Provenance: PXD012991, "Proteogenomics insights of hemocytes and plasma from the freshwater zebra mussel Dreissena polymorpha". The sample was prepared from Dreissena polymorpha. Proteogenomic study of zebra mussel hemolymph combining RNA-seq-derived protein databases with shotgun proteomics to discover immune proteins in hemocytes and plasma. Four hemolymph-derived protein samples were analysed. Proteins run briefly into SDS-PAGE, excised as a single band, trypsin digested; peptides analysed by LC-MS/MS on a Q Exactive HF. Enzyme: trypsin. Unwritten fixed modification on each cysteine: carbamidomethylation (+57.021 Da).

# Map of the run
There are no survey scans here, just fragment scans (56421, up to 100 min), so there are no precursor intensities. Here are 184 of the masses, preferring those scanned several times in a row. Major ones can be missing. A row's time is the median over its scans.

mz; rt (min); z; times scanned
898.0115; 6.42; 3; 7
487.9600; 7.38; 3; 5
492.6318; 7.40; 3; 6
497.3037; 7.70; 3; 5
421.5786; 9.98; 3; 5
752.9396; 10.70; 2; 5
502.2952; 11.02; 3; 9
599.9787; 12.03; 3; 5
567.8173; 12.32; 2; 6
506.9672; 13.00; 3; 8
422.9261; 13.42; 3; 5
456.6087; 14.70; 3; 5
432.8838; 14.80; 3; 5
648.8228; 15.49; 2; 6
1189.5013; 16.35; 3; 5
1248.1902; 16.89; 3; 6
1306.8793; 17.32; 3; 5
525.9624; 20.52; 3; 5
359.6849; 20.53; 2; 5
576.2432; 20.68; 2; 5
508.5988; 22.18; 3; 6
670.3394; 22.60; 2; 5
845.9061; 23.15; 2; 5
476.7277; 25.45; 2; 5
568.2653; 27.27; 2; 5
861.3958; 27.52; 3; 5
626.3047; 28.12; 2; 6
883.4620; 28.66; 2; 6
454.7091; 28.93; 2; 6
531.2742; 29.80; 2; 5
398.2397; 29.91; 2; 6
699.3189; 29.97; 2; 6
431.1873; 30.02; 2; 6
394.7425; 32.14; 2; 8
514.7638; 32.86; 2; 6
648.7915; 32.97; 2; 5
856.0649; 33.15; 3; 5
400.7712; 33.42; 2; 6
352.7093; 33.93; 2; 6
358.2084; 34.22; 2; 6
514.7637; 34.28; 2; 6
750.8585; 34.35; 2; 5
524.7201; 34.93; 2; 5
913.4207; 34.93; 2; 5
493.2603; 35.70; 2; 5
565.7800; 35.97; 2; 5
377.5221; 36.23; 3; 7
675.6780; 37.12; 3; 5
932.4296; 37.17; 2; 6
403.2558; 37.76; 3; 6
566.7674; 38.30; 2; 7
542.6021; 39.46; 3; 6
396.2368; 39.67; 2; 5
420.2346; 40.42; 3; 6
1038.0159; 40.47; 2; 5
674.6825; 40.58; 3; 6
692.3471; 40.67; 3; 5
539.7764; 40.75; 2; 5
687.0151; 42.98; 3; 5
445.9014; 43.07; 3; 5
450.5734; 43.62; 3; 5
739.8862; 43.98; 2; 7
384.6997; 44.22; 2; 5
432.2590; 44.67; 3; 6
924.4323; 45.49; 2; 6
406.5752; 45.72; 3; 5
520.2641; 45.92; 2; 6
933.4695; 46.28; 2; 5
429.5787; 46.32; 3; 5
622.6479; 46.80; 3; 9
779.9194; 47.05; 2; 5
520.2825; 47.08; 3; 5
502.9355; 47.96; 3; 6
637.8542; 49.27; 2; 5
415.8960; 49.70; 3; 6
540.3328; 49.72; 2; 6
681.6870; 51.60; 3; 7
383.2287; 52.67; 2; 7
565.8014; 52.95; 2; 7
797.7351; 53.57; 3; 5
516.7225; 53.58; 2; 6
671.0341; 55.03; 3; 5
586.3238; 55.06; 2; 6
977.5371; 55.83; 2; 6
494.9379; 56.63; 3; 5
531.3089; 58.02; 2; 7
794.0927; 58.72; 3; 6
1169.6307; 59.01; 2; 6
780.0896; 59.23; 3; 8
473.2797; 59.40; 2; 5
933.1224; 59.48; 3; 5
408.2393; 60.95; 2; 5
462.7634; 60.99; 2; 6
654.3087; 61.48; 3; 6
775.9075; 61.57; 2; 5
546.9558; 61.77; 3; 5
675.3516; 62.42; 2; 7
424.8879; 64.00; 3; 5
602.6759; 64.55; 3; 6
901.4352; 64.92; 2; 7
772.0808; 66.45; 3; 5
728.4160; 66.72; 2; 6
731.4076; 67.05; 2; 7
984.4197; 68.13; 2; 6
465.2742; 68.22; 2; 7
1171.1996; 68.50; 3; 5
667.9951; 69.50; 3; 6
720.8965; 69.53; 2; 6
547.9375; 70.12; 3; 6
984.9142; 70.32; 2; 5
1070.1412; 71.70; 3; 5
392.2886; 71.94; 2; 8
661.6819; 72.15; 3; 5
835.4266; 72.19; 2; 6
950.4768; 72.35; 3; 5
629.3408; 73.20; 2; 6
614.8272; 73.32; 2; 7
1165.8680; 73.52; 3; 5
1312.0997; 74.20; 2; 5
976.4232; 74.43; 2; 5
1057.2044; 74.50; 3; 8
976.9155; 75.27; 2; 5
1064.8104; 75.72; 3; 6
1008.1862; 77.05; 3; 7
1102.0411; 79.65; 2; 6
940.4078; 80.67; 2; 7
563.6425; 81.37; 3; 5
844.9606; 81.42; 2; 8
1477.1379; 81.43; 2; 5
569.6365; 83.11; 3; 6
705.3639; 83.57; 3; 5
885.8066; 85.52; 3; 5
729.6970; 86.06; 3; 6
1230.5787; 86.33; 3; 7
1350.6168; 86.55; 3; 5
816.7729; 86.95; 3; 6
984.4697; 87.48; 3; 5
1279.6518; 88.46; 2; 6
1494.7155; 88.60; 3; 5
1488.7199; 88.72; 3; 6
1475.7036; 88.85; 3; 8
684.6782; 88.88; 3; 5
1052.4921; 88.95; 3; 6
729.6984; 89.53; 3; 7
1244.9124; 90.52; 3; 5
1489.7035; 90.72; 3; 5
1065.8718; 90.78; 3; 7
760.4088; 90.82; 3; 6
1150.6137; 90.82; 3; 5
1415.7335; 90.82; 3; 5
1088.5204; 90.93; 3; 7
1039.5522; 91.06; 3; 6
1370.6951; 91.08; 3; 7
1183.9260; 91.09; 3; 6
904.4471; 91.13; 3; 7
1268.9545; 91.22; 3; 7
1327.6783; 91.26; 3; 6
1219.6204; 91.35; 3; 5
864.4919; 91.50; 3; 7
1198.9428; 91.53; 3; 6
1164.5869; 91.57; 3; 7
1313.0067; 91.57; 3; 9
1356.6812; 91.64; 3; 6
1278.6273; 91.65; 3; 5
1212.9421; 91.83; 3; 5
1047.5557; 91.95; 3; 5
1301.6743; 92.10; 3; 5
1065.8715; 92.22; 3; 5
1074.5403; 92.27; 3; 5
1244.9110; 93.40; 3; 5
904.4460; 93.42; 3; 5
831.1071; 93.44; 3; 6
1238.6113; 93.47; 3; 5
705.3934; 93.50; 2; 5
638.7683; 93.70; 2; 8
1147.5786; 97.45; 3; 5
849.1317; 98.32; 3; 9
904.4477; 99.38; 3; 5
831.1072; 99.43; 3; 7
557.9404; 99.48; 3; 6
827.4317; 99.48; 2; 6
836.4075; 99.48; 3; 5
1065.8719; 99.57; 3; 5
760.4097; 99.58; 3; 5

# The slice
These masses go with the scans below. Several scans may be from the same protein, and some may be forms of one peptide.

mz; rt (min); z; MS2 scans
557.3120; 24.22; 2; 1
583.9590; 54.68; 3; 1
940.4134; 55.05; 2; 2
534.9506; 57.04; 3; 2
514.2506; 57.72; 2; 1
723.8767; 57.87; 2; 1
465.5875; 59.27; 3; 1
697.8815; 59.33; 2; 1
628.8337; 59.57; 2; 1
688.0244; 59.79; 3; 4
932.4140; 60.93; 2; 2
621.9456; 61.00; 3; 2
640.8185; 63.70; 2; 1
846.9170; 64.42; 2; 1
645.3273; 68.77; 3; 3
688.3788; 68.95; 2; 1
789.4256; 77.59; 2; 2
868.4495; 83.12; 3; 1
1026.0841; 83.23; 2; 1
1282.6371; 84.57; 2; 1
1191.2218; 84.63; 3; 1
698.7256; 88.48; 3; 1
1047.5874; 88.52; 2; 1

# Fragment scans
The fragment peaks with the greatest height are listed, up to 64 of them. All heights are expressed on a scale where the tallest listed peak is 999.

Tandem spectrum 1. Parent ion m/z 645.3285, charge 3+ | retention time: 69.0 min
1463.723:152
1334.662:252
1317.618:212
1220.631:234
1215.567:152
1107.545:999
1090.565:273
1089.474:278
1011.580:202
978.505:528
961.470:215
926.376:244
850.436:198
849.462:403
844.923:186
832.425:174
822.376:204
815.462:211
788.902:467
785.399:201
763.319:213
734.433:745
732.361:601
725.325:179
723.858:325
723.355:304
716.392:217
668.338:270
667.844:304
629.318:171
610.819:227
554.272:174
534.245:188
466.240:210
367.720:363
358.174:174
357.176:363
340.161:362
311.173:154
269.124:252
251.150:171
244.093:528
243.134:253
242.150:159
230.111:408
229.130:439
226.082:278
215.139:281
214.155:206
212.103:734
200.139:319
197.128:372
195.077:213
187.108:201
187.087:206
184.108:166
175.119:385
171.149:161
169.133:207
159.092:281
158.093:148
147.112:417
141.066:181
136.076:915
Fragment matches:
| m/z | ion |
|---|---|
| 147.112 | y1 |
| 734.433 | y6 |
| 367.720 | y6++ |
| 849.462 | y7 |
| 978.505 | y8 |
| 1107.545 | y9 |
| 554.272 | y9++ |
| 1220.631 | y10 |
| 610.819 | y10++ |
| 1334.662 | y11 |
| 667.844 | y11++ |
| 1463.723 | y12 |
| 732.361 | y12++ |
| 788.902 | y13++ |
| 230.111 | b3 |
| 358.174 | b4 |
| 832.425 | y7-NH3 |
| 961.470 | y8-NH3 |
| 723.355 | y12-H2O++ |
| 723.858 | y12-NH3++ |
| 212.103 | b3-H2O |
| 340.161 | b4-H2O |
| 214.155 | internal QI-CO |
| 215.139 | internal IE-CO |
| 226.082 | internal EN-H2O |
| 242.150 | internal QI |
| 243.134 | internal IE |
| 244.093 | internal EN |
| 357.176 | internal IEN |
Putative IDs:
* AGTQIENIEEDFRNGLK (prob. 0.99)
From: F-actin cross-linking protein (DPMN_090261, A0A9D4KXE1)

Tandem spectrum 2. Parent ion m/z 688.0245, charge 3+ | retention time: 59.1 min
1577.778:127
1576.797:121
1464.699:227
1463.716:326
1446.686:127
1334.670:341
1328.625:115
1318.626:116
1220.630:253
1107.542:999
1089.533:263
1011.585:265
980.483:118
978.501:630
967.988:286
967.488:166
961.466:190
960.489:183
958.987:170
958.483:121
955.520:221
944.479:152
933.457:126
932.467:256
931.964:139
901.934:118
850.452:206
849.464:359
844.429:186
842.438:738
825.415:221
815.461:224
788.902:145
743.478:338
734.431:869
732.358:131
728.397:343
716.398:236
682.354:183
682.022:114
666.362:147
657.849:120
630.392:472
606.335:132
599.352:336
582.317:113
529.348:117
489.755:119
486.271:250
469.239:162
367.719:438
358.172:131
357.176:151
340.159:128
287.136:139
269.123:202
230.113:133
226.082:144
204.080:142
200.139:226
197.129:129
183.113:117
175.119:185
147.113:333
Relative to scan 1, this peptide measures about 128.09 Da heavier. Shared peaks include that scan's y7, y8, y9, y10, y11, y12, y12++ and y13++. Shifted by that mass: that scan's b4 to 486.271 (b5 here).
Fragment matches:
| m/z | ion |
|---|---|
| 147.113 | y1 |
| 734.431 | y6 |
| 367.719 | y6++ |
| 849.464 | y7 |
| 978.501 | y8 |
| 489.755 | y8++ |
| 1107.542 | y9 |
| 1220.630 | y10 |
| 1334.670 | y11 |
| 1463.716 | y12 |
| 732.358 | y12++ |
| 1576.797 | y13 |
| 788.902 | y13++ |
| 931.964 | y16++ |
| 967.488 | y17++ |
| 200.139 | b2 |
| 486.271 | b5 |
| 599.352 | b6 |
| 728.397 | b7 |
| 842.438 | b8 |
| 955.520 | b9 |
| 1328.625 | b12 |
| 901.934 | b16++ |
| 958.483 | b17++ |
| 960.489 | y8-H2O |
| 961.466 | y8-NH3 |
| 1089.533 | y9-H2O |
| 1446.686 | y12-NH3 |
| 844.429 | y14-NH3++ |
| 183.113 | b2-NH3 |
| 469.239 | b5-NH3 |
| 582.317 | b6-NH3 |
| 825.415 | b8-NH3 |
| 682.022 | p-H2O+++ |
| 682.354 | p-NH3+++ |
| 230.113 | internal TQ |
| 269.123 | internal GTQ-H2O |
| 287.136 | internal GTQ |
| 357.176 | internal IEN |
| 358.172 | internal AGTQ |
| 932.467 | y16++ isotope |
| 958.987 | b17++ isotope |
| 967.988 | y17++ isotope |
Putative IDs:
* KAGTQIENIEEDFRNGLK (prob. 0.99)
From: F-actin cross-linking protein (DPMN_090261, A0A9D4KXE1)

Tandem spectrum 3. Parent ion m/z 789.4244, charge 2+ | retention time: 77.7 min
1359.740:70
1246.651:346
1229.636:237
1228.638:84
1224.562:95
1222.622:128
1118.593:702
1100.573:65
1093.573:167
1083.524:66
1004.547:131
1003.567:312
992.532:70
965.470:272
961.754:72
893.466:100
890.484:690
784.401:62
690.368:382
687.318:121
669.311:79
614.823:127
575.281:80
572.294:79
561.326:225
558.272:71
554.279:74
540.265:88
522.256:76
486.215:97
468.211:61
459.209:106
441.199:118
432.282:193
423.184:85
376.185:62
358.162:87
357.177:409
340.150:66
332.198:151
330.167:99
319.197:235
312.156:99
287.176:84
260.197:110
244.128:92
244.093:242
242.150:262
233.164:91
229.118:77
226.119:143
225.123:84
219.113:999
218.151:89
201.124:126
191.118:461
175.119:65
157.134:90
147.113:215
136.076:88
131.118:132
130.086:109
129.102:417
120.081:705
Fragment matches:
| m/z | ion |
|---|---|
| 147.113 | y1 |
| 218.151 | y2 |
| 319.197 | y3 |
| 432.282 | y4 |
| 561.326 | y5 |
| 690.368 | y6 |
| 890.484 | y8 |
| 1003.567 | y9 |
| 1118.593 | y10 |
| 1246.651 | y11 |
| 1359.740 | y12 |
| 219.113 | b2 |
| 332.198 | b3 |
| 575.281 | b5 |
| 129.102 | y1-H2O |
| 130.086 | y1-NH3 |
| 201.124 | y2-NH3 |
| 1228.638 | y11-H2O |
| 1229.636 | y11-NH3 |
| 614.823 | y11-H2O++ |
| 191.118 | a2 |
| 229.118 | internal DI |
| 242.150 | internal IQ |
| 244.093 | internal QD |
| 312.156 | internal DIT-H2O |
| 330.167 | internal DIT |
| 340.150 | internal VEE-H2O |
| 357.177 | internal IQD |
| 358.162 | internal VEE |
| 459.209 | internal TVEE |
| 120.081 | imm. F |
Putative IDs:
* FAIQDITVEELTAK (prob. 0.99)
From: F-actin cross-linking protein (DPMN_090261, A0A9D4KXE1)

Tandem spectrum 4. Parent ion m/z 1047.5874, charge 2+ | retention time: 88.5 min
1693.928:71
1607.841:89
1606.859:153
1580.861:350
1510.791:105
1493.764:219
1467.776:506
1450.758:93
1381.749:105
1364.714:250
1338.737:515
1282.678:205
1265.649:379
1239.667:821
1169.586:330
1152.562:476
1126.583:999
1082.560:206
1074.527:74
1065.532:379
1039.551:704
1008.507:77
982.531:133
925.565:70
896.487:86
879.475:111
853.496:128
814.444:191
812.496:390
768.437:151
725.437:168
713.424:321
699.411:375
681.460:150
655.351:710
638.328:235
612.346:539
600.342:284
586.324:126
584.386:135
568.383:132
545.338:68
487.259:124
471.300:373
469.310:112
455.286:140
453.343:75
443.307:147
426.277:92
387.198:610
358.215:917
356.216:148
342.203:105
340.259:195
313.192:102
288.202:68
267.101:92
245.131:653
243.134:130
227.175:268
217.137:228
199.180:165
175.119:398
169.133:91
Fragment matches:
| m/z | ion |
|---|---|
| 175.119 | y1 |
| 387.198 | y3 |
| 655.351 | y5 |
| 768.437 | y6 |
| 896.487 | y7 |
| 1082.560 | y9 |
| 1169.586 | y10 |
| 1282.678 | y11 |
| 1381.749 | y12 |
| 1510.791 | y13 |
| 245.131 | b2 |
| 358.215 | b3 |
| 471.300 | b4 |
| 584.386 | b5 |
| 713.424 | b6 |
| 812.496 | b7 |
| 925.565 | b8 |
| 638.328 | y5-NH3 |
| 879.475 | y7-NH3 |
| 1008.507 | y8-NH3 |
| 1065.532 | y9-NH3 |
| 1152.562 | y10-NH3 |
| 1265.649 | y11-NH3 |
| 1364.714 | y12-NH3 |
| 1493.764 | y13-NH3 |
| 1606.859 | y14-NH3 |
| 982.531 | y17-NH3++ |
| 217.137 | a2 |
| 443.307 | a4 |
| 199.180 | internal LL-CO |
| 227.175 | internal LL |
| 243.134 | internal LE |
| 340.259 | internal LLL |
| 342.203 | internal LEV |
| 356.216 | internal LLE |
| 455.286 | internal LLEV |
Putative IDs:
* LMLLLEVISGEQLPK[+43.0058]PDR (prob. 0.85)
* something else (prob. 0.15)
From: F-actin cross-linking protein (DPMN_090261, A0A9D4KXE1)

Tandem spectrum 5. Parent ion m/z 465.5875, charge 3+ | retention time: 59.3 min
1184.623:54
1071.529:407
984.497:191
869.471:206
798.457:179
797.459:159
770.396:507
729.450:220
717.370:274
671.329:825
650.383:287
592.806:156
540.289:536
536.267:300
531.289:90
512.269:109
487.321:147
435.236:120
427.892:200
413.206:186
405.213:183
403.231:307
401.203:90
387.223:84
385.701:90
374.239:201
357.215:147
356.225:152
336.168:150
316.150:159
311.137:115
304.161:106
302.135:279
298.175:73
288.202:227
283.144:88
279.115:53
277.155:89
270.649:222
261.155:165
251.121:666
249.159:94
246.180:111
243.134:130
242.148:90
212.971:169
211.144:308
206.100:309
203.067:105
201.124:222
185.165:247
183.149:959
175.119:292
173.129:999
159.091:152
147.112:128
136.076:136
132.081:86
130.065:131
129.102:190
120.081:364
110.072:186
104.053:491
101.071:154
Fragment matches:
| m/z | ion |
|---|---|
| 175.119 | y1 |
| 304.161 | y2 |
| 403.231 | y3 |
| 540.289 | y4 |
| 270.649 | y4++ |
| 671.329 | y5 |
| 336.168 | y5++ |
| 770.396 | y6 |
| 385.701 | y6++ |
| 869.471 | y7 |
| 435.236 | y7++ |
| 984.497 | y8 |
| 1071.529 | y9 |
| 536.267 | y9++ |
| 1184.623 | y10 |
| 592.806 | y10++ |
| 427.892 | y11+++ |
| 211.144 | b2 |
| 183.149 | a2 |
| 173.129 | internal LS-CO |
| 201.124 | internal LS |
| 203.067 | internal SD |
| 298.175 | internal PLS |
| 302.135 | internal SDV |
| 316.150 | internal LSD |
| 401.203 | internal SDVV |
| 413.206 | internal PLSD |
| 512.269 | internal PLSDV |
| 104.053 | imm. M |
| 110.072 | imm. H |
Putative IDs:
* IPLSDVVMHVER (prob. 0.99)
From: Tyrosine-protein kinase (DPMN_115108, A0A9D4QTG2)
Likely also present: MFYLQVK, charge 2, m/z 464.75; its peaks: y1 147.112, y2 246.180, b2 279.115, y3 374.239, y4 487.321, y5 650.383, y6 797.459

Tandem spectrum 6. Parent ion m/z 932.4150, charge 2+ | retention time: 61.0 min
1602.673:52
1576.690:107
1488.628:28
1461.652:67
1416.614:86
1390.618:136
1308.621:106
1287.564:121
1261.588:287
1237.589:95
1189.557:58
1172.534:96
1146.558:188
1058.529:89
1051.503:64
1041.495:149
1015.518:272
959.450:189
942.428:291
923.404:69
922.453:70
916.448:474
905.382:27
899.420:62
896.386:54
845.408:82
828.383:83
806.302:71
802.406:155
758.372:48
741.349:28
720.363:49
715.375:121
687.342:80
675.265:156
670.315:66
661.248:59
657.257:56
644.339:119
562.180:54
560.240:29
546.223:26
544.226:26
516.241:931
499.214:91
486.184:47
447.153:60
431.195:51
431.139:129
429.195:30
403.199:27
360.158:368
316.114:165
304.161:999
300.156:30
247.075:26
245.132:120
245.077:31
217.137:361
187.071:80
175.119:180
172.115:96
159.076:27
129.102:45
Fragment matches:
| m/z | ion |
|---|---|
| 175.119 | y1 |
| 304.161 | y2 |
| 516.241 | y4 |
| 687.342 | y5 |
| 758.372 | y6 |
| 845.408 | y7 |
| 959.450 | y8 |
| 1058.529 | y9 |
| 1189.557 | y10 |
| 245.132 | b2 |
| 360.158 | b3 |
| 431.195 | b4 |
| 560.240 | b5 |
| 675.265 | b6 |
| 806.302 | b7 |
| 905.382 | b8 |
| 499.214 | y4-NH3 |
| 670.315 | y5-NH3 |
| 741.349 | y6-NH3 |
| 828.383 | y7-NH3 |
| 942.428 | y8-NH3 |
| 1041.495 | y9-NH3 |
| 1172.534 | y10-NH3 |
| 1287.564 | y11-NH3 |
| 1416.614 | y12-NH3 |
| 1602.673 | y14-NH3 |
| 657.257 | b6-H2O |
| 217.137 | a2 |
| 403.199 | a4 |
| 923.404 | p-H2O++ |
| 159.076 | internal SA |
| 187.071 | internal DA |
| 245.077 | internal ED |
| 247.075 | internal DM |
| 300.156 | internal LDA |
| 316.114 | internal DAE |
| 429.195 | internal LDAE |
| 431.139 | internal DAED |
| 447.153 | internal AEDM |
Putative IDs:
* MLDAEDMVNSAK[+43.0058]PDER (prob. 0.90)
From: F-actin cross-linking protein (DPMN_090261, A0A9D4KXE1)

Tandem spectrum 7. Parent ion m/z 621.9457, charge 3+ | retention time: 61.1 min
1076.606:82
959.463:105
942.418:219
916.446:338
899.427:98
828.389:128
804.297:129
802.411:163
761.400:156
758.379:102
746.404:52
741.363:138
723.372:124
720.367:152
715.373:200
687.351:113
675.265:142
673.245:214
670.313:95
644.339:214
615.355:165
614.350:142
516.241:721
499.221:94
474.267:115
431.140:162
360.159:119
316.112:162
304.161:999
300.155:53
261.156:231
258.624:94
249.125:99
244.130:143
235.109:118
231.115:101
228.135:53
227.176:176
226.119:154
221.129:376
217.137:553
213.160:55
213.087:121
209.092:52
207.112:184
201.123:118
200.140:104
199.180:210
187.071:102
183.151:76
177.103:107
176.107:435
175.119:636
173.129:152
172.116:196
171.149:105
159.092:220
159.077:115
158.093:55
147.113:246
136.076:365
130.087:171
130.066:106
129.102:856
The same neutral mass and time as scan 6, whose b3, b6, y2, y4, y5, y6 and y8 recur. So this is probably the same peptide, though this scan can't settle it alone.
Fragment matches: no assignments
Putative IDs: no reliable match

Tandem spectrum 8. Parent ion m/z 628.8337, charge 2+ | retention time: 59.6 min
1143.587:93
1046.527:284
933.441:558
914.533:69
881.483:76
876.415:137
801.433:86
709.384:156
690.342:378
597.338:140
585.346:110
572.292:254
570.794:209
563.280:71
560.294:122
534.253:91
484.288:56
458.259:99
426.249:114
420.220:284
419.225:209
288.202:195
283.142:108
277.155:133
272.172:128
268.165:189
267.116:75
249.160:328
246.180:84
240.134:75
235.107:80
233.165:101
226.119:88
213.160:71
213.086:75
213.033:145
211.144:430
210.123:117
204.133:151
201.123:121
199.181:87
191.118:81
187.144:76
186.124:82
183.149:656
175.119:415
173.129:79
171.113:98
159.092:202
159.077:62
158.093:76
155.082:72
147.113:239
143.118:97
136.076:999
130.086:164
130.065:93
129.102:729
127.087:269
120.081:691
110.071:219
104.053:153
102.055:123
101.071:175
Fragment matches:
| m/z | ion |
|---|---|
| 147.113 | y1 |
| 204.133 | y2 |
| 419.225 | y4 |
| 534.253 | y5 |
| 690.342 | y7 |
| 876.415 | y8 |
| 933.441 | y9 |
| 1046.527 | y10 |
| 1143.587 | y11 |
| 572.292 | y11++ |
| 211.144 | b2 |
| 129.102 | y1-H2O |
| 130.086 | y1-NH3 |
| 186.124 | y2-H2O |
| 183.149 | a2 |
| 268.165 | internal PLG |
| 101.071 | imm. Q |
| 159.092 | imm. W |
Putative IDs:
* IPLGWGVDSQGK (prob. 0.99)
From: Malate dehydrogenase (DPMN_081455, A0A9D3Y841)

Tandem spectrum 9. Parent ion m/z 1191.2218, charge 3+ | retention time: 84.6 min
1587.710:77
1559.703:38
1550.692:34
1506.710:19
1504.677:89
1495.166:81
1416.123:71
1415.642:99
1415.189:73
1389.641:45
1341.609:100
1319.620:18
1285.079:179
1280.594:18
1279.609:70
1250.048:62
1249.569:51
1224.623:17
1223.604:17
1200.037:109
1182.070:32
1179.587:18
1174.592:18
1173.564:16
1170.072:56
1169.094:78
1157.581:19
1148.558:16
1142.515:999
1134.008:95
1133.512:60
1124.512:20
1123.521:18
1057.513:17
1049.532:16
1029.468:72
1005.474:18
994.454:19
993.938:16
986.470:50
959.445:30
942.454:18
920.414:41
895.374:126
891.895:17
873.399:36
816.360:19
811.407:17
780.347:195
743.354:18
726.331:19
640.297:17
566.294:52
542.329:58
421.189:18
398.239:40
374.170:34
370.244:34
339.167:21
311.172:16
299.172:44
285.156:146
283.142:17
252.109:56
Fragment matches:
| m/z | ion |
|---|---|
| 780.347 | y6 |
| 895.374 | y7 |
| 1279.609 | y10 |
| 640.297 | y10++ |
| 891.895 | y15++ |
| 920.414 | y16++ |
| 993.938 | y17++ |
| 1029.468 | y18++ |
| 1142.515 | y20++ |
| 1200.037 | y21++ |
| 1249.569 | y22++ |
| 1285.079 | y23++ |
| 1341.609 | y24++ |
| 1495.166 | y26++ |
| 1587.710 | y28++ |
| 285.156 | b3 |
| 398.239 | b4 |
| 743.354 | b7 |
| 1133.512 | y20-H2O++ |
| 1134.008 | y20-NH3++ |
| 1550.692 | y27-NH3++ |
| 566.294 | b6-NH3 |
| 726.331 | b7-NH3 |
| 873.399 | b8-NH3 |
| 986.470 | b9-NH3 |
| 1057.513 | b10-NH3 |
| 370.244 | a4 |
| 299.172 | internal ANL |
| 421.189 | internal CFI |
Putative IDs:
* VANLGQCFIAVDPEAFGPGFSDRLDDLMNSCR (prob. 0.99)
From: Malate dehydrogenase (DPMN_081455, A0A9D3Y841)

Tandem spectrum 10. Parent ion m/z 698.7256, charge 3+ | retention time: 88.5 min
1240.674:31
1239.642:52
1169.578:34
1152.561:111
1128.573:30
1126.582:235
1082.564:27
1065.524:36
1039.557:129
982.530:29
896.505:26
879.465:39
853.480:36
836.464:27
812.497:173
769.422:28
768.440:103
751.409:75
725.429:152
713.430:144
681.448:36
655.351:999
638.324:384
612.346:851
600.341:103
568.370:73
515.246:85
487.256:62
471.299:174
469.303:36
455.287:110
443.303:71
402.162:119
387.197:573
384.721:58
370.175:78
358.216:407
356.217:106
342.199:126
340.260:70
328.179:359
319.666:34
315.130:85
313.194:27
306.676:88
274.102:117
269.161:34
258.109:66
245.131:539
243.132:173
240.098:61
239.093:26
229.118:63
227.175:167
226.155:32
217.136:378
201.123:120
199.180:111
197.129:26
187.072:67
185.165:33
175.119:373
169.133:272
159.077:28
Same neutral mass as scan 4, at another charge and at about the same time. The peaks in common include that scan's b6, b7, y1, y3, y5, y6, y9 and y10.
Fragment matches:
| m/z | ion |
|---|---|
| 175.119 | y1 |
| 387.197 | y3 |
| 655.351 | y5 |
| 328.179 | y5++ |
| 768.440 | y6 |
| 384.721 | y6++ |
| 1082.564 | y9 |
| 1169.578 | y10 |
| 245.131 | b2 |
| 358.216 | b3 |
| 471.299 | b4 |
| 713.430 | b6 |
| 812.497 | b7 |
| 370.175 | y3-NH3 |
| 638.324 | y5-NH3 |
| 319.666 | y5-NH3++ |
| 751.409 | y6-NH3 |
| 879.465 | y7-NH3 |
| 1065.524 | y9-NH3 |
| 1152.561 | y10-NH3 |
| 982.530 | y17-NH3++ |
| 217.136 | a2 |
| 443.303 | a4 |
| 159.077 | internal GE-CO |
| 187.072 | internal GE |
| 199.180 | internal LL-CO |
| 201.123 | internal IS |
| 227.175 | internal LL |
| 229.118 | internal EV |
| 240.098 | internal EQ-H2O |
| 243.132 | internal LE |
| 258.109 | internal EQ |
| 269.161 | internal PK[+43.0058] |
| 274.102 | internal SGE |
| 315.130 | internal GEQ |
| 340.260 | internal LLL |
| 342.199 | internal LEV |
| 356.217 | internal LLE |
| 402.162 | internal SGEQ |
| 455.287 | internal LLEV |
| 469.303 | internal LLLE |
Putative IDs:
* LMLLLEVISGEQLPK[+43.0058]PDR (prob. 0.90)
From: F-actin cross-linking protein (DPMN_090261, A0A9D4KXE1)

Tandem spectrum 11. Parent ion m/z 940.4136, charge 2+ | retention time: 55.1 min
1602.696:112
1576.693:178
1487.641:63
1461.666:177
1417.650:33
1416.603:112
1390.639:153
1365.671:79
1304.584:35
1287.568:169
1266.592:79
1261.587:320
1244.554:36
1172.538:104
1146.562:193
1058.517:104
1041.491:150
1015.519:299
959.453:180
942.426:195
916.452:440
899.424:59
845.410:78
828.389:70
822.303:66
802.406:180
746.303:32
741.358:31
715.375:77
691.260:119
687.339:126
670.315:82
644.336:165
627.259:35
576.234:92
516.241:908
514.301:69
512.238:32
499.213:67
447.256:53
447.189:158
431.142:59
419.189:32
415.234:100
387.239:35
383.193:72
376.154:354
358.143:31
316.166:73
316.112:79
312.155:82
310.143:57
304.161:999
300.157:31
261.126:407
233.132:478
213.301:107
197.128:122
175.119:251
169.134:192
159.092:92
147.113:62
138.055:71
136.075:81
Relative to scan 6, the neutral mass is about 16.00 Da heavier. Shared peaks include that scan's y1, y2, y4, y5, y7, y8 and y9. Moved by the same mass: scan 6's b2 to 261.126, b3 to 376.154, b4 to 447.189, b5 to 576.234, b6 to 691.260.
Fragment matches:
| m/z | ion |
|---|---|
| 175.119 | y1 |
| 304.161 | y2 |
| 419.189 | y3 |
| 516.241 | y4 |
| 687.339 | y5 |
| 845.410 | y7 |
| 959.453 | y8 |
| 1058.517 | y9 |
| 1304.584 | y11 |
| 261.126 | b2 |
| 376.154 | b3 |
| 447.189 | b4 |
| 576.234 | b5 |
| 691.260 | b6 |
| 822.303 | b7 |
| 499.213 | y4-NH3 |
| 670.315 | y5-NH3 |
| 741.358 | y6-NH3 |
| 828.389 | y7-NH3 |
| 942.426 | y8-NH3 |
| 1041.491 | y9-NH3 |
| 1172.538 | y10-NH3 |
| 1287.568 | y11-NH3 |
| 1416.603 | y12-NH3 |
| 1487.641 | y13-NH3 |
| 197.128 | b2-CH4SO |
| 312.155 | b3-CH4SO |
| 358.143 | b3-H2O |
| 383.193 | b4-CH4SO |
| 512.238 | b5-CH4SO |
| 627.259 | b6-CH4SO |
| 233.132 | a2 |
| 300.157 | internal LDA |
| 316.112 | internal DAE |
| 431.142 | internal DAED |
Putative IDs:
* M[+15.9949]LDAEDMVNSAK[+43.0058]PDER (prob. 0.50)
* something else (prob. 0.50)
From: F-actin cross-linking protein (DPMN_090261, A0A9D4KXE1), if the peptide is right

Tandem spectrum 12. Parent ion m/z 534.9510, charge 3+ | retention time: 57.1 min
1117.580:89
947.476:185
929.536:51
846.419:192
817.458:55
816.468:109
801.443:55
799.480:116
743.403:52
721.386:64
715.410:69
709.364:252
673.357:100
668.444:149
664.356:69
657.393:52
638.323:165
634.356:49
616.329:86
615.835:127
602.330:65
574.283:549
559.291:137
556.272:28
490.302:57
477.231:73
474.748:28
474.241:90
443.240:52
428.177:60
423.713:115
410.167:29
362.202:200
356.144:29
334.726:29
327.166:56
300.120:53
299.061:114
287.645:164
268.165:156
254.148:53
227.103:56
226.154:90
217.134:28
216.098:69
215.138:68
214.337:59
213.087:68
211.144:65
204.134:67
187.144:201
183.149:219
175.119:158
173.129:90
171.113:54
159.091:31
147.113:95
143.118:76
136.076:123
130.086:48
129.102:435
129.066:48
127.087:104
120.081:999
Fragment matches:
| m/z | ion |
|---|---|
| 175.119 | y1 |
| 638.323 | y5 |
| 709.364 | y6 |
| 846.419 | y7 |
| 423.713 | y7++ |
| 947.476 | y8 |
| 474.241 | y8++ |
| 1117.580 | y10 |
| 559.291 | y10++ |
| 615.835 | y11++ |
| 664.356 | y12++ |
| 443.240 | y12+++ |
| 129.066 | b2 |
| 268.165 | internal PLG |
| 120.081 | imm. F |
| 136.076 | imm. Y |
Putative IDs:
* GAFPLGLTHASNYVR (prob. 0.99)
From: Ubiquinone biosynthesis monooxygenase COQ6, mitochondrial (DPMN_095415, A0A9D4L7U5)

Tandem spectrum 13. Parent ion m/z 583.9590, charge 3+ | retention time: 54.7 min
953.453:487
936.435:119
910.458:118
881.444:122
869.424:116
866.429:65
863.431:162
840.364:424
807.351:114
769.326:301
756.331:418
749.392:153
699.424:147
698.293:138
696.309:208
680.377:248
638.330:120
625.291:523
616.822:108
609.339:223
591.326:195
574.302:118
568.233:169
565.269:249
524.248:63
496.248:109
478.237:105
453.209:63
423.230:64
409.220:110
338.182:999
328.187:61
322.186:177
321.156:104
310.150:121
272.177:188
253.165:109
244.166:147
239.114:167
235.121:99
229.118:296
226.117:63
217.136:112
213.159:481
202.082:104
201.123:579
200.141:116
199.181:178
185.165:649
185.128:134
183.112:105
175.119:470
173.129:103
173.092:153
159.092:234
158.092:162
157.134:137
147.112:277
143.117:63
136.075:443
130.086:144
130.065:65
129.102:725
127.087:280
Fragment matches:
| m/z | ion |
|---|---|
| 175.119 | y1 |
| 338.182 | y2 |
| 453.209 | y3 |
| 524.248 | y4 |
| 625.291 | y5 |
| 756.331 | y6 |
| 869.424 | y7 |
| 239.114 | b2 |
| 310.150 | b3 |
| 409.220 | b4 |
| 496.248 | b5 |
| 609.339 | b6 |
| 680.377 | b7 |
| 881.444 | b9 |
| 158.092 | y1-NH3 |
| 321.156 | y2-NH3 |
| 478.237 | b5-H2O |
| 591.326 | b6-H2O |
| 749.392 | b8-H2O |
| 863.431 | b9-H2O |
| 136.075 | imm. Y |
Putative IDs:
* THAVSLASNLMTADYR (prob. 0.99)
From: Malate dehydrogenase (DPMN_081455, A0A9D3Y841)

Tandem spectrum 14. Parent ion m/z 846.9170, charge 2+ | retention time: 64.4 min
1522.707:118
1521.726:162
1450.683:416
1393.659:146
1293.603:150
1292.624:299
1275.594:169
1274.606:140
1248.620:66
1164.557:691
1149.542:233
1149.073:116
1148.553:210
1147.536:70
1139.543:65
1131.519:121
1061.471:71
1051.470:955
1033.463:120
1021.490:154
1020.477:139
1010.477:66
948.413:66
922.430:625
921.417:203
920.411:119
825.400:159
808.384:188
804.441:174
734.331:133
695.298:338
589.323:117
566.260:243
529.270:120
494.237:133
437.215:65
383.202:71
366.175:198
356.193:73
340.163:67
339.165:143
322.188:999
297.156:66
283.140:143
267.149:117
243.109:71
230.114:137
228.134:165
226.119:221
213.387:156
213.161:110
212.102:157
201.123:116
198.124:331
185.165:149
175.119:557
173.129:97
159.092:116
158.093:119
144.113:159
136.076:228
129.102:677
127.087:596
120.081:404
Fragment matches:
| m/z | ion |
|---|---|
| 175.119 | y1 |
| 322.188 | y2 |
| 437.215 | y3 |
| 566.260 | y4 |
| 695.298 | y5 |
| 808.384 | y6 |
| 922.430 | y7 |
| 1051.470 | y8 |
| 1164.557 | y9 |
| 1292.624 | y10 |
| 1393.659 | y11 |
| 1450.683 | y12 |
| 1521.726 | y13 |
| 529.270 | b5 |
| 158.093 | y1-NH3 |
| 1033.463 | y8-H2O |
| 1147.536 | y9-NH3 |
| 1274.606 | y10-H2O |
| 1275.594 | y10-NH3 |
| 226.119 | b2-NH3 |
| 283.140 | b3-NH3 |
| 383.202 | b4-H2O |
| 144.113 | a1 |
| 212.102 | internal TQ-H2O |
| 228.134 | internal NI |
| 230.114 | internal TQ |
| 120.081 | imm. F |
Putative IDs:
* K[+43.0058]AGTQIENIEEDFR (prob. 0.45)
* [+43.0058]-KAGTQIENIEEDFR (prob. 0.40)
From: F-actin cross-linking protein (DPMN_090261, A0A9D4KXE1)

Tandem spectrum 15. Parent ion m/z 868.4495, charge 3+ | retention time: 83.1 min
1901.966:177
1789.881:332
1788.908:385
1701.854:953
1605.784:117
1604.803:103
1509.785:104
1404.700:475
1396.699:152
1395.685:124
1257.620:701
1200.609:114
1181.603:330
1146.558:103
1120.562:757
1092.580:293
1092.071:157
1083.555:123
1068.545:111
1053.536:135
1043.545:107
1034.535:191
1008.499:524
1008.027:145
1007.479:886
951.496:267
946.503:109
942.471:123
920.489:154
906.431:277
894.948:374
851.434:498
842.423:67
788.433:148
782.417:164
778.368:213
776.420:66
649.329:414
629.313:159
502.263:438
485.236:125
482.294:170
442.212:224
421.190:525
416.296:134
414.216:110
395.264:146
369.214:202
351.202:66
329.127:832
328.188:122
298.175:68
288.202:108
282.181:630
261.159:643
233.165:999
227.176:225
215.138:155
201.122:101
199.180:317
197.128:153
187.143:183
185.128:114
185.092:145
Fragment matches:
| m/z | ion |
|---|---|
| 502.263 | y4 |
| 649.329 | y5 |
| 778.368 | y6 |
| 906.431 | y7 |
| 1007.479 | y8 |
| 1120.562 | y9 |
| 1257.620 | y10 |
| 629.313 | y10++ |
| 1404.700 | y11 |
| 1604.803 | y13 |
| 1701.854 | y14 |
| 851.434 | y14++ |
| 1788.908 | y15 |
| 894.948 | y15++ |
| 1901.966 | y16 |
| 951.496 | y16++ |
| 1008.027 | y17++ |
| 1043.545 | y18++ |
| 1092.071 | y19++ |
| 261.159 | b2 |
| 421.190 | b3 |
| 485.236 | y4-NH3 |
| 842.423 | y14-H2O++ |
| 1034.535 | y18-H2O++ |
| 1083.555 | y19-NH3++ |
| 1068.545 | b10-H2O |
| 233.165 | a2 |
| 185.092 | internal SP |
| 185.128 | internal AI |
| 187.143 | internal LT-CO |
| 197.128 | internal LT-H2O |
| 199.180 | internal IL-CO |
| 201.122 | internal LS |
| 215.138 | internal LT |
| 227.176 | internal IL |
| 282.181 | internal PAI |
| 298.175 | internal LSP |
| 329.127 | internal CPA |
| 395.264 | internal PAIL |
| 442.212 | internal LCPA |
| 482.294 | internal PAILS |
| 1092.580 | y19++ isotope |
Putative IDs:
* FLCPAILSPSLFHLTQEFPTER (prob. 0.99)
From: Ras GTPase-activating protein nGAP (DPMN_151703, A0A9D4FFV1)

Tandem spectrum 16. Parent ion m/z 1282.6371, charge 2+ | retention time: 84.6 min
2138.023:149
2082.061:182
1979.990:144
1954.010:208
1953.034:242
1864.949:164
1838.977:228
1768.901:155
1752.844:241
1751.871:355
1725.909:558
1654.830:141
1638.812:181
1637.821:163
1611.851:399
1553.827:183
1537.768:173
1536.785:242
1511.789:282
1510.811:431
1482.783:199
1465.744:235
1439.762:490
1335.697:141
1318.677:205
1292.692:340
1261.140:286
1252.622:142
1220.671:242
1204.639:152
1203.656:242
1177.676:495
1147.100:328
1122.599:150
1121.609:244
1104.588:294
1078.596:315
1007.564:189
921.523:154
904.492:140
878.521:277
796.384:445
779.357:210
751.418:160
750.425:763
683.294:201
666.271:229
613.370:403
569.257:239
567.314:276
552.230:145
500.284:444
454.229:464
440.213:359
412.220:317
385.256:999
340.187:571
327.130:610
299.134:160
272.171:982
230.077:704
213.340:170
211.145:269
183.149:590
Fragment matches:
| m/z | ion |
|---|---|
| 272.171 | y2 |
| 385.256 | y3 |
| 500.284 | y4 |
| 613.370 | y5 |
| 750.425 | y6 |
| 921.523 | y7 |
| 1121.609 | y9 |
| 1220.671 | y10 |
| 1335.697 | y11 |
| 1482.783 | y12 |
| 1553.827 | y13 |
| 1654.830 | y14 |
| 1768.901 | y15 |
| 230.077 | b2 |
| 327.130 | b3 |
| 440.213 | b4 |
| 569.257 | b5 |
| 683.294 | b6 |
| 796.384 | b7 |
| 904.492 | y7-NH3 |
| 1104.588 | y9-NH3 |
| 1203.656 | y10-NH3 |
| 1318.677 | y11-NH3 |
| 1465.744 | y12-NH3 |
| 1536.785 | y13-NH3 |
| 1637.821 | y14-NH3 |
| 1751.871 | y15-NH3 |
| 1864.949 | y16-NH3 |
| 552.230 | b5-NH3 |
| 666.271 | b6-NH3 |
| 779.357 | b7-NH3 |
| 299.134 | a3 |
| 412.220 | a4 |
| 183.149 | internal PI-CO |
| 211.145 | internal PI |
| 340.187 | internal PIE |
| 454.229 | internal NPIE |
| 567.314 | internal PIENL |
| 1638.812 | y14-NH3 isotope |
Putative IDs:
* DNPIENLNTAFDVAEK[+43.0058]HLDIPR (prob. 0.90)
From: F-actin cross-linking protein (DPMN_090261, A0A9D4KXE1)

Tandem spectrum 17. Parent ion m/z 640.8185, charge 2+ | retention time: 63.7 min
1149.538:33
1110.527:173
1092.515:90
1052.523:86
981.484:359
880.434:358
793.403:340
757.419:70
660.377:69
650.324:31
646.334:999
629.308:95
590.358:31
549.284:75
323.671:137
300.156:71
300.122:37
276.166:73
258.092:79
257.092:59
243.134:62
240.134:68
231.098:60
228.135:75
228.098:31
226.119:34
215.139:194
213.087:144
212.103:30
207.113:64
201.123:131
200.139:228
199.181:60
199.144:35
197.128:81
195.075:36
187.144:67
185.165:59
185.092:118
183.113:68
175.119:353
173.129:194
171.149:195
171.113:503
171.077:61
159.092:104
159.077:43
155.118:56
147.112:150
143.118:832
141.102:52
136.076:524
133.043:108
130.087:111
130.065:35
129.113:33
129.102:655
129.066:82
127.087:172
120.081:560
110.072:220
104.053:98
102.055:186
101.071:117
Fragment matches:
| m/z | ion |
|---|---|
| 175.119 | y1 |
| 276.166 | y2 |
| 549.284 | y4 |
| 646.334 | y5 |
| 323.671 | y5++ |
| 793.403 | y6 |
| 880.434 | y7 |
| 981.484 | y8 |
| 1110.527 | y9 |
| 171.113 | b2 |
| 300.156 | b3 |
| 629.308 | y5-NH3 |
| 1092.515 | y9-H2O |
| 143.118 | a2 |
| 187.144 | internal LT-CO |
| 197.128 | internal LT-H2O |
| 213.087 | internal ET-H2O |
| 215.139 | internal LT |
| 231.098 | internal ET |
| 243.134 | internal LE |
| 258.092 | internal PC |
| 102.055 | imm. E |
| 120.081 | imm. F |
| 129.113 | imm. R |
| 133.043 | imm. C(cam) |
Putative IDs:
* GLETSFPCLTR (prob. 0.99)
From: AB hydrolase-1 domain-containing protein (DPMN_148501, A0A9D4J3X9)

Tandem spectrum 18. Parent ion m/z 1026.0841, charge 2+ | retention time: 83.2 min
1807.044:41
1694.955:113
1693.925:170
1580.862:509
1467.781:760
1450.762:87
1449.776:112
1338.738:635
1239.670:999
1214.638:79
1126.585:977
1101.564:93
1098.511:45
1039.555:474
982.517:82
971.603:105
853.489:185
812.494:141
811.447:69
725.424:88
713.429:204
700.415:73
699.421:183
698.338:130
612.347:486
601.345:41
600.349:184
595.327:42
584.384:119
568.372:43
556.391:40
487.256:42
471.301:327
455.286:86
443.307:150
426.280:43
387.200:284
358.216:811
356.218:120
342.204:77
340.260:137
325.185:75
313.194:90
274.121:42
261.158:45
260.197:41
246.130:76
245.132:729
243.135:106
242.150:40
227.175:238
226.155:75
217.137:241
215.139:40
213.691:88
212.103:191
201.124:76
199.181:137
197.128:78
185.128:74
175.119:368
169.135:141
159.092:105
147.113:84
Against scan 10, the neutral mass is about 43.00 Da lighter. The peaks in common include scan 10's b2, b3, b4, b6, b7, y1 and y3. Shifted by that mass: scan 10's y5 to 612.347, y6 to 725.424, y9 to 1039.555, y10 to 1126.585.
Fragment matches:
| m/z | ion |
|---|---|
| 175.119 | y1 |
| 387.200 | y3 |
| 612.347 | y5 |
| 725.424 | y6 |
| 853.489 | y7 |
| 1039.555 | y9 |
| 1126.585 | y10 |
| 1239.670 | y11 |
| 1338.738 | y12 |
| 1467.781 | y13 |
| 1580.862 | y14 |
| 1807.044 | y16 |
| 245.132 | b2 |
| 358.216 | b3 |
| 471.301 | b4 |
| 584.384 | b5 |
| 713.429 | b6 |
| 812.494 | b7 |
| 1449.776 | y13-H2O |
| 1450.762 | y13-NH3 |
| 217.137 | a2 |
| 443.307 | a4 |
| 556.391 | a5 |
| 199.181 | internal LL-CO |
| 201.124 | internal IS |
| 215.139 | internal LE-CO |
| 226.155 | internal PK |
| 227.175 | internal LL |
| 242.150 | internal QL |
| 243.135 | internal LE |
| 340.260 | internal LLL |
| 342.204 | internal LEV |
| 356.218 | internal LLE |
| 455.286 | internal LLEV |
Putative IDs:
* LMLLLEVISGEQLPKPDR (prob. 0.99)
From: F-actin cross-linking protein (DPMN_090261, A0A9D4KXE1)

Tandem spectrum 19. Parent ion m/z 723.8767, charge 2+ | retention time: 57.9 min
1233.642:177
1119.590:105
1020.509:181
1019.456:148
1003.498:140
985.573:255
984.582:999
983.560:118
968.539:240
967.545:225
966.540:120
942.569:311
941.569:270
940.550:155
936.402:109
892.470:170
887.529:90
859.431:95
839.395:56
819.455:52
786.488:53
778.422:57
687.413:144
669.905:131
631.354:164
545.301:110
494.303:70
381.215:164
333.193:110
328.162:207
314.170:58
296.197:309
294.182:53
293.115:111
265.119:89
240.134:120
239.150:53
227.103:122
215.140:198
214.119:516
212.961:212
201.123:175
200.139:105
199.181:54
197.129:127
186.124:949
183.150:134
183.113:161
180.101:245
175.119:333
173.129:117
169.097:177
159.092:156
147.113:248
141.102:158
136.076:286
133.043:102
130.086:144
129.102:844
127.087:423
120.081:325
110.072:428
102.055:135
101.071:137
Fragment matches:
| m/z | ion |
|---|---|
| 147.113 | y1 |
| 294.182 | y2 |
| 381.215 | y3 |
| 494.303 | y4 |
| 631.354 | y5 |
| 778.422 | y6 |
| 892.470 | y7 |
| 1020.509 | y8 |
| 1119.590 | y9 |
| 1233.642 | y10 |
| 214.119 | b2 |
| 328.162 | b3 |
| 129.102 | y1-H2O |
| 130.086 | y1-NH3 |
| 1003.498 | y8-NH3 |
| 186.124 | a2 |
| 101.071 | imm. Q |
| 110.072 | imm. H |
| 120.081 | imm. F |
Putative IDs:
* NVNVQNFHLSFK (prob. 0.99)
From: F-actin cross-linking protein (DPMN_090261, A0A9D4KXE1)

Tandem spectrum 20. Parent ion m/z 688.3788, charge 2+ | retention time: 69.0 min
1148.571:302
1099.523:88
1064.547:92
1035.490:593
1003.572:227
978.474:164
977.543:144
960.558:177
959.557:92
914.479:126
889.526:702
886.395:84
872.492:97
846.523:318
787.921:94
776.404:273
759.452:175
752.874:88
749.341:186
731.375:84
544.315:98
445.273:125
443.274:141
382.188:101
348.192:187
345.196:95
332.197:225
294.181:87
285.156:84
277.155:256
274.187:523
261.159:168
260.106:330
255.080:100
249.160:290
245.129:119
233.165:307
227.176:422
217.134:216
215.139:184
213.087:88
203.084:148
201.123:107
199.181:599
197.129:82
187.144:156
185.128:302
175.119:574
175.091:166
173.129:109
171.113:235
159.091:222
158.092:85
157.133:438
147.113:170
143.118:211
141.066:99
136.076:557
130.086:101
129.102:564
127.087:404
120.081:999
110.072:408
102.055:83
Fragment matches:
| m/z | ion |
|---|---|
| 175.119 | y1 |
| 274.187 | y2 |
| 776.404 | y7 |
| 978.474 | y9 |
| 1035.490 | y10 |
| 1148.571 | y11 |
| 227.176 | b2 |
| 158.092 | y1-NH3 |
| 199.181 | a2 |
Putative IDs:
* LLIGSDGMNSLVR via the M+1 peak (prob. 0.99)
From: Ubiquinone biosynthesis monooxygenase COQ6, mitochondrial (DPMN_095415, A0A9D4L7U5)

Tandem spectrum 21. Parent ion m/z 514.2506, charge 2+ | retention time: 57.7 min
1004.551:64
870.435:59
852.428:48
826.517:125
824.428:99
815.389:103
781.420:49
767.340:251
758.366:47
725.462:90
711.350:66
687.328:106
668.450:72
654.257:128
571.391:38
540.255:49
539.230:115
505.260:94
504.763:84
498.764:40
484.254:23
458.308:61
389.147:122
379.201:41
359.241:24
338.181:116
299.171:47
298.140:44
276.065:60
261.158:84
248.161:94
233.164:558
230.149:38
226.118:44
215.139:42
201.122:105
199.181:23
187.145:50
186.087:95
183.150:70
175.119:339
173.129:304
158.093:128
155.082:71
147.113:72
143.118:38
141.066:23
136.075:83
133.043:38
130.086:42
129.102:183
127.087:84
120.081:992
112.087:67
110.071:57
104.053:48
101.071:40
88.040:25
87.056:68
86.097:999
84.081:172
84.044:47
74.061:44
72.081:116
Fragment matches:
| m/z | ion |
|---|---|
| 147.113 | y1 |
| 248.161 | y2 |
| 379.201 | y3 |
| 539.230 | y4 |
| 654.257 | y5 |
| 767.340 | y6 |
| 261.158 | b2 |
| 129.102 | y1-H2O |
| 130.086 | y1-NH3 |
| 230.149 | y2-H2O |
| 233.164 | a2 |
| 276.065 | internal DC |
| 389.147 | internal IDC |
| 74.061 | imm. T |
| 84.081 | imm. K-NH3 |
| 86.097 | imm. L/I |
| 88.040 | imm. D |
| 104.053 | imm. M |
| 120.081 | imm. F |
| 133.043 | imm. C(cam) |
Putative IDs:
* FIIDCMTK (prob. 0.99)
From: Malate dehydrogenase (DPMN_081455, A0A9D3Y841)

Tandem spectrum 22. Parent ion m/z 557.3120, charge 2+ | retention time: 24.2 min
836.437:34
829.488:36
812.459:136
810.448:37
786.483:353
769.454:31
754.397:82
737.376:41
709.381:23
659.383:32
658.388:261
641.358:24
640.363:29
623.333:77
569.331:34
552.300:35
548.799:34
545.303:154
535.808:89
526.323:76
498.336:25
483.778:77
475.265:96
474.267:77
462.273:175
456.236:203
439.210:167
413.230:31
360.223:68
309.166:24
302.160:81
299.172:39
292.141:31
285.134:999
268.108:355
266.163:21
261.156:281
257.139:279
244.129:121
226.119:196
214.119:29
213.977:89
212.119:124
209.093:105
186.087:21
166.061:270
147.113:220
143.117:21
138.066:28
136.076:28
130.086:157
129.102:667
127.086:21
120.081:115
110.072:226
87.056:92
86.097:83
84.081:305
Fragment matches:
| m/z | ion |
|---|---|
| 147.113 | y1 |
| 261.156 | y2 |
| 360.223 | y3 |
| 474.267 | y4 |
| 545.303 | y5 |
| 658.388 | y6 |
| 829.488 | y7 |
| 483.778 | y8++ |
| 285.134 | b2 |
| 456.236 | b3 |
| 754.397 | b6 |
| 129.102 | y1-H2O |
| 130.086 | y1-NH3 |
| 244.129 | y2-NH3 |
| 641.358 | y6-NH3 |
| 812.459 | y7-NH3 |
| 475.265 | y8-NH3++ |
| 439.210 | b3-NH3 |
| 623.333 | b5-NH3 |
| 737.376 | b6-NH3 |
| 836.437 | b7-NH3 |
| 257.139 | a2 |
| 548.799 | p-NH3++ |
| 186.087 | internal AN |
| 214.119 | internal NV |
| 299.172 | internal IAN |
| 309.166 | internal HK[+43.0058] |
| 84.081 | imm. K-NH3 |
| 86.097 | imm. L/I |
| 87.056 | imm. N |
| 110.072 | imm. H |
| 120.081 | imm. F |
Putative IDs:
* FHK[+43.0058]IANVNK (prob. 0.90)
From: F-actin cross-linking protein (DPMN_090261, A0A9D4KXE1)

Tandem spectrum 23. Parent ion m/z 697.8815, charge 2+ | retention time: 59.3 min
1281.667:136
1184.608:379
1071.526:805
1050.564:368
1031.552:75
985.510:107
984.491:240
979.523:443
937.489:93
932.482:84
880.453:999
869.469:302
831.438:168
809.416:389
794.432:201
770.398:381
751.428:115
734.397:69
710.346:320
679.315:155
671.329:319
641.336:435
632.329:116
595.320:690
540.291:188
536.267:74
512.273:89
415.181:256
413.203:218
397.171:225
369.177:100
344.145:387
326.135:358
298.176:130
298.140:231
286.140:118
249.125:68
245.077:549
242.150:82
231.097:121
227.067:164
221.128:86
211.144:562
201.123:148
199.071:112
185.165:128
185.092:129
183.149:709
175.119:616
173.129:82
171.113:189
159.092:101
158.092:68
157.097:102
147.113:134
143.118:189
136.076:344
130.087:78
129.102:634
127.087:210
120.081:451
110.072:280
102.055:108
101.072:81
Same neutral mass as scan 5, at another charge and at about the same time. Shared peaks include that scan's y4, y5, y6, y7, y8, y9, y9++ and y10.
Fragment matches:
| m/z | ion |
|---|---|
| 175.119 | y1 |
| 540.291 | y4 |
| 671.329 | y5 |
| 770.398 | y6 |
| 869.469 | y7 |
| 984.491 | y8 |
| 1071.526 | y9 |
| 536.267 | y9++ |
| 1184.608 | y10 |
| 1281.667 | y11 |
| 641.336 | y11++ |
| 211.144 | b2 |
| 158.092 | y1-NH3 |
| 632.329 | y11-H2O++ |
| 183.149 | a2 |
| 298.176 | internal PLS |
| 413.203 | internal PLSD |
| 512.273 | internal PLSDV |
| 102.055 | imm. E |
| 110.072 | imm. H |
Putative IDs:
* IPLSDVVMHVER (prob. 0.90)
From: Tyrosine-protein kinase (DPMN_115108, A0A9D4QTG2)

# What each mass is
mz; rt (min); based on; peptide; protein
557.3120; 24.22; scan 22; FHK[+43.0058]IANVNK; F-actin cross-linking protein (A0A9D4KXE1)
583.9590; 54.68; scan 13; THAVSLASNLMTADYR; Malate dehydrogenase (A0A9D3Y841)
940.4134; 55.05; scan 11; M[+15.9949]LDAEDMVNSAK[+43.0058]PDER (uncertain); F-actin cross-linking protein (A0A9D4KXE1), if the peptide is right
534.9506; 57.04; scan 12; GAFPLGLTHASNYVR; Ubiquinone biosynthesis monooxygenase COQ6, mitochondrial (A0A9D4L7U5)
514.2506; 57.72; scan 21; FIIDCMTK; Malate dehydrogenase (A0A9D3Y841)
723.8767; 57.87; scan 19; NVNVQNFHLSFK; F-actin cross-linking protein (A0A9D4KXE1)
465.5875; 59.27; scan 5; IPLSDVVMHVER; Tyrosine-protein kinase (A0A9D4QTG2)
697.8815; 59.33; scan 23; IPLSDVVMHVER; Tyrosine-protein kinase (A0A9D4QTG2)
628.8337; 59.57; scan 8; IPLGWGVDSQGK; Malate dehydrogenase (A0A9D3Y841)
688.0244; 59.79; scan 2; KAGTQIENIEEDFRNGLK; F-actin cross-linking protein (A0A9D4KXE1)
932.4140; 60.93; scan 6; MLDAEDMVNSAK[+43.0058]PDER; F-actin cross-linking protein (A0A9D4KXE1)
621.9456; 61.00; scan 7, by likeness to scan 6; MLDAEDMVNSAK[+43.0058]PDER; F-actin cross-linking protein (A0A9D4KXE1)
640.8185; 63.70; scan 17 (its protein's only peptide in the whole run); GLETSFPCLTR; AB hydrolase-1 domain-containing protein (A0A9D4J3X9) (rests on one peptide)
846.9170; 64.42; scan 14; K[+43.0058]AGTQIENIEEDFR (site uncertain); F-actin cross-linking protein (A0A9D4KXE1)
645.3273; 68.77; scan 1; AGTQIENIEEDFRNGLK; F-actin cross-linking protein (A0A9D4KXE1)
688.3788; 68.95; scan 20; LLIGSDGMNSLVR via the M+1 peak; Ubiquinone biosynthesis monooxygenase COQ6, mitochondrial (A0A9D4L7U5)
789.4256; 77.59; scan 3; FAIQDITVEELTAK; F-actin cross-linking protein (A0A9D4KXE1)
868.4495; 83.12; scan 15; FLCPAILSPSLFHLTQEFPTER; Ras GTPase-activating protein nGAP (A0A9D4FFV1)
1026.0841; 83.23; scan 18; LMLLLEVISGEQLPKPDR; F-actin cross-linking protein (A0A9D4KXE1)
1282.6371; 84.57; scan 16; DNPIENLNTAFDVAEK[+43.0058]HLDIPR; F-actin cross-linking protein (A0A9D4KXE1)
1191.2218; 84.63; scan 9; VANLGQCFIAVDPEAFGPGFSDRLDDLMNSCR; Malate dehydrogenase (A0A9D3Y841)
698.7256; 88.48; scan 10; LMLLLEVISGEQLPK[+43.0058]PDR; F-actin cross-linking protein (A0A9D4KXE1)
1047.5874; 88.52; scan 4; LMLLLEVISGEQLPK[+43.0058]PDR; F-actin cross-linking protein (A0A9D4KXE1)

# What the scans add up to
- Scans 1, 2, 3, 4, 6, 10, 14, 16, 18, 19 and 22: 9 peptides of F-actin cross-linking protein (DPMN_090261, A0A9D4KXE1). These scans cover residues 46-81, 86-94, 133-146, 162-173 and 198-235 of its 927 residues. Scan 11 may belong here too.
- Scans 8, 9, 13 and 21: 4 peptides of Malate dehydrogenase (DPMN_081455, A0A9D3Y841). These scans cover residues 37-44, 50-65, 221-232 and 292-323 of its 379 residues.
- Scans 12 and 20: 2 peptides of Ubiquinone biosynthesis monooxygenase COQ6, mitochondrial (DPMN_095415, A0A9D4L7U5). These scans cover residues 205-217 and 345-359 of its 470 residues.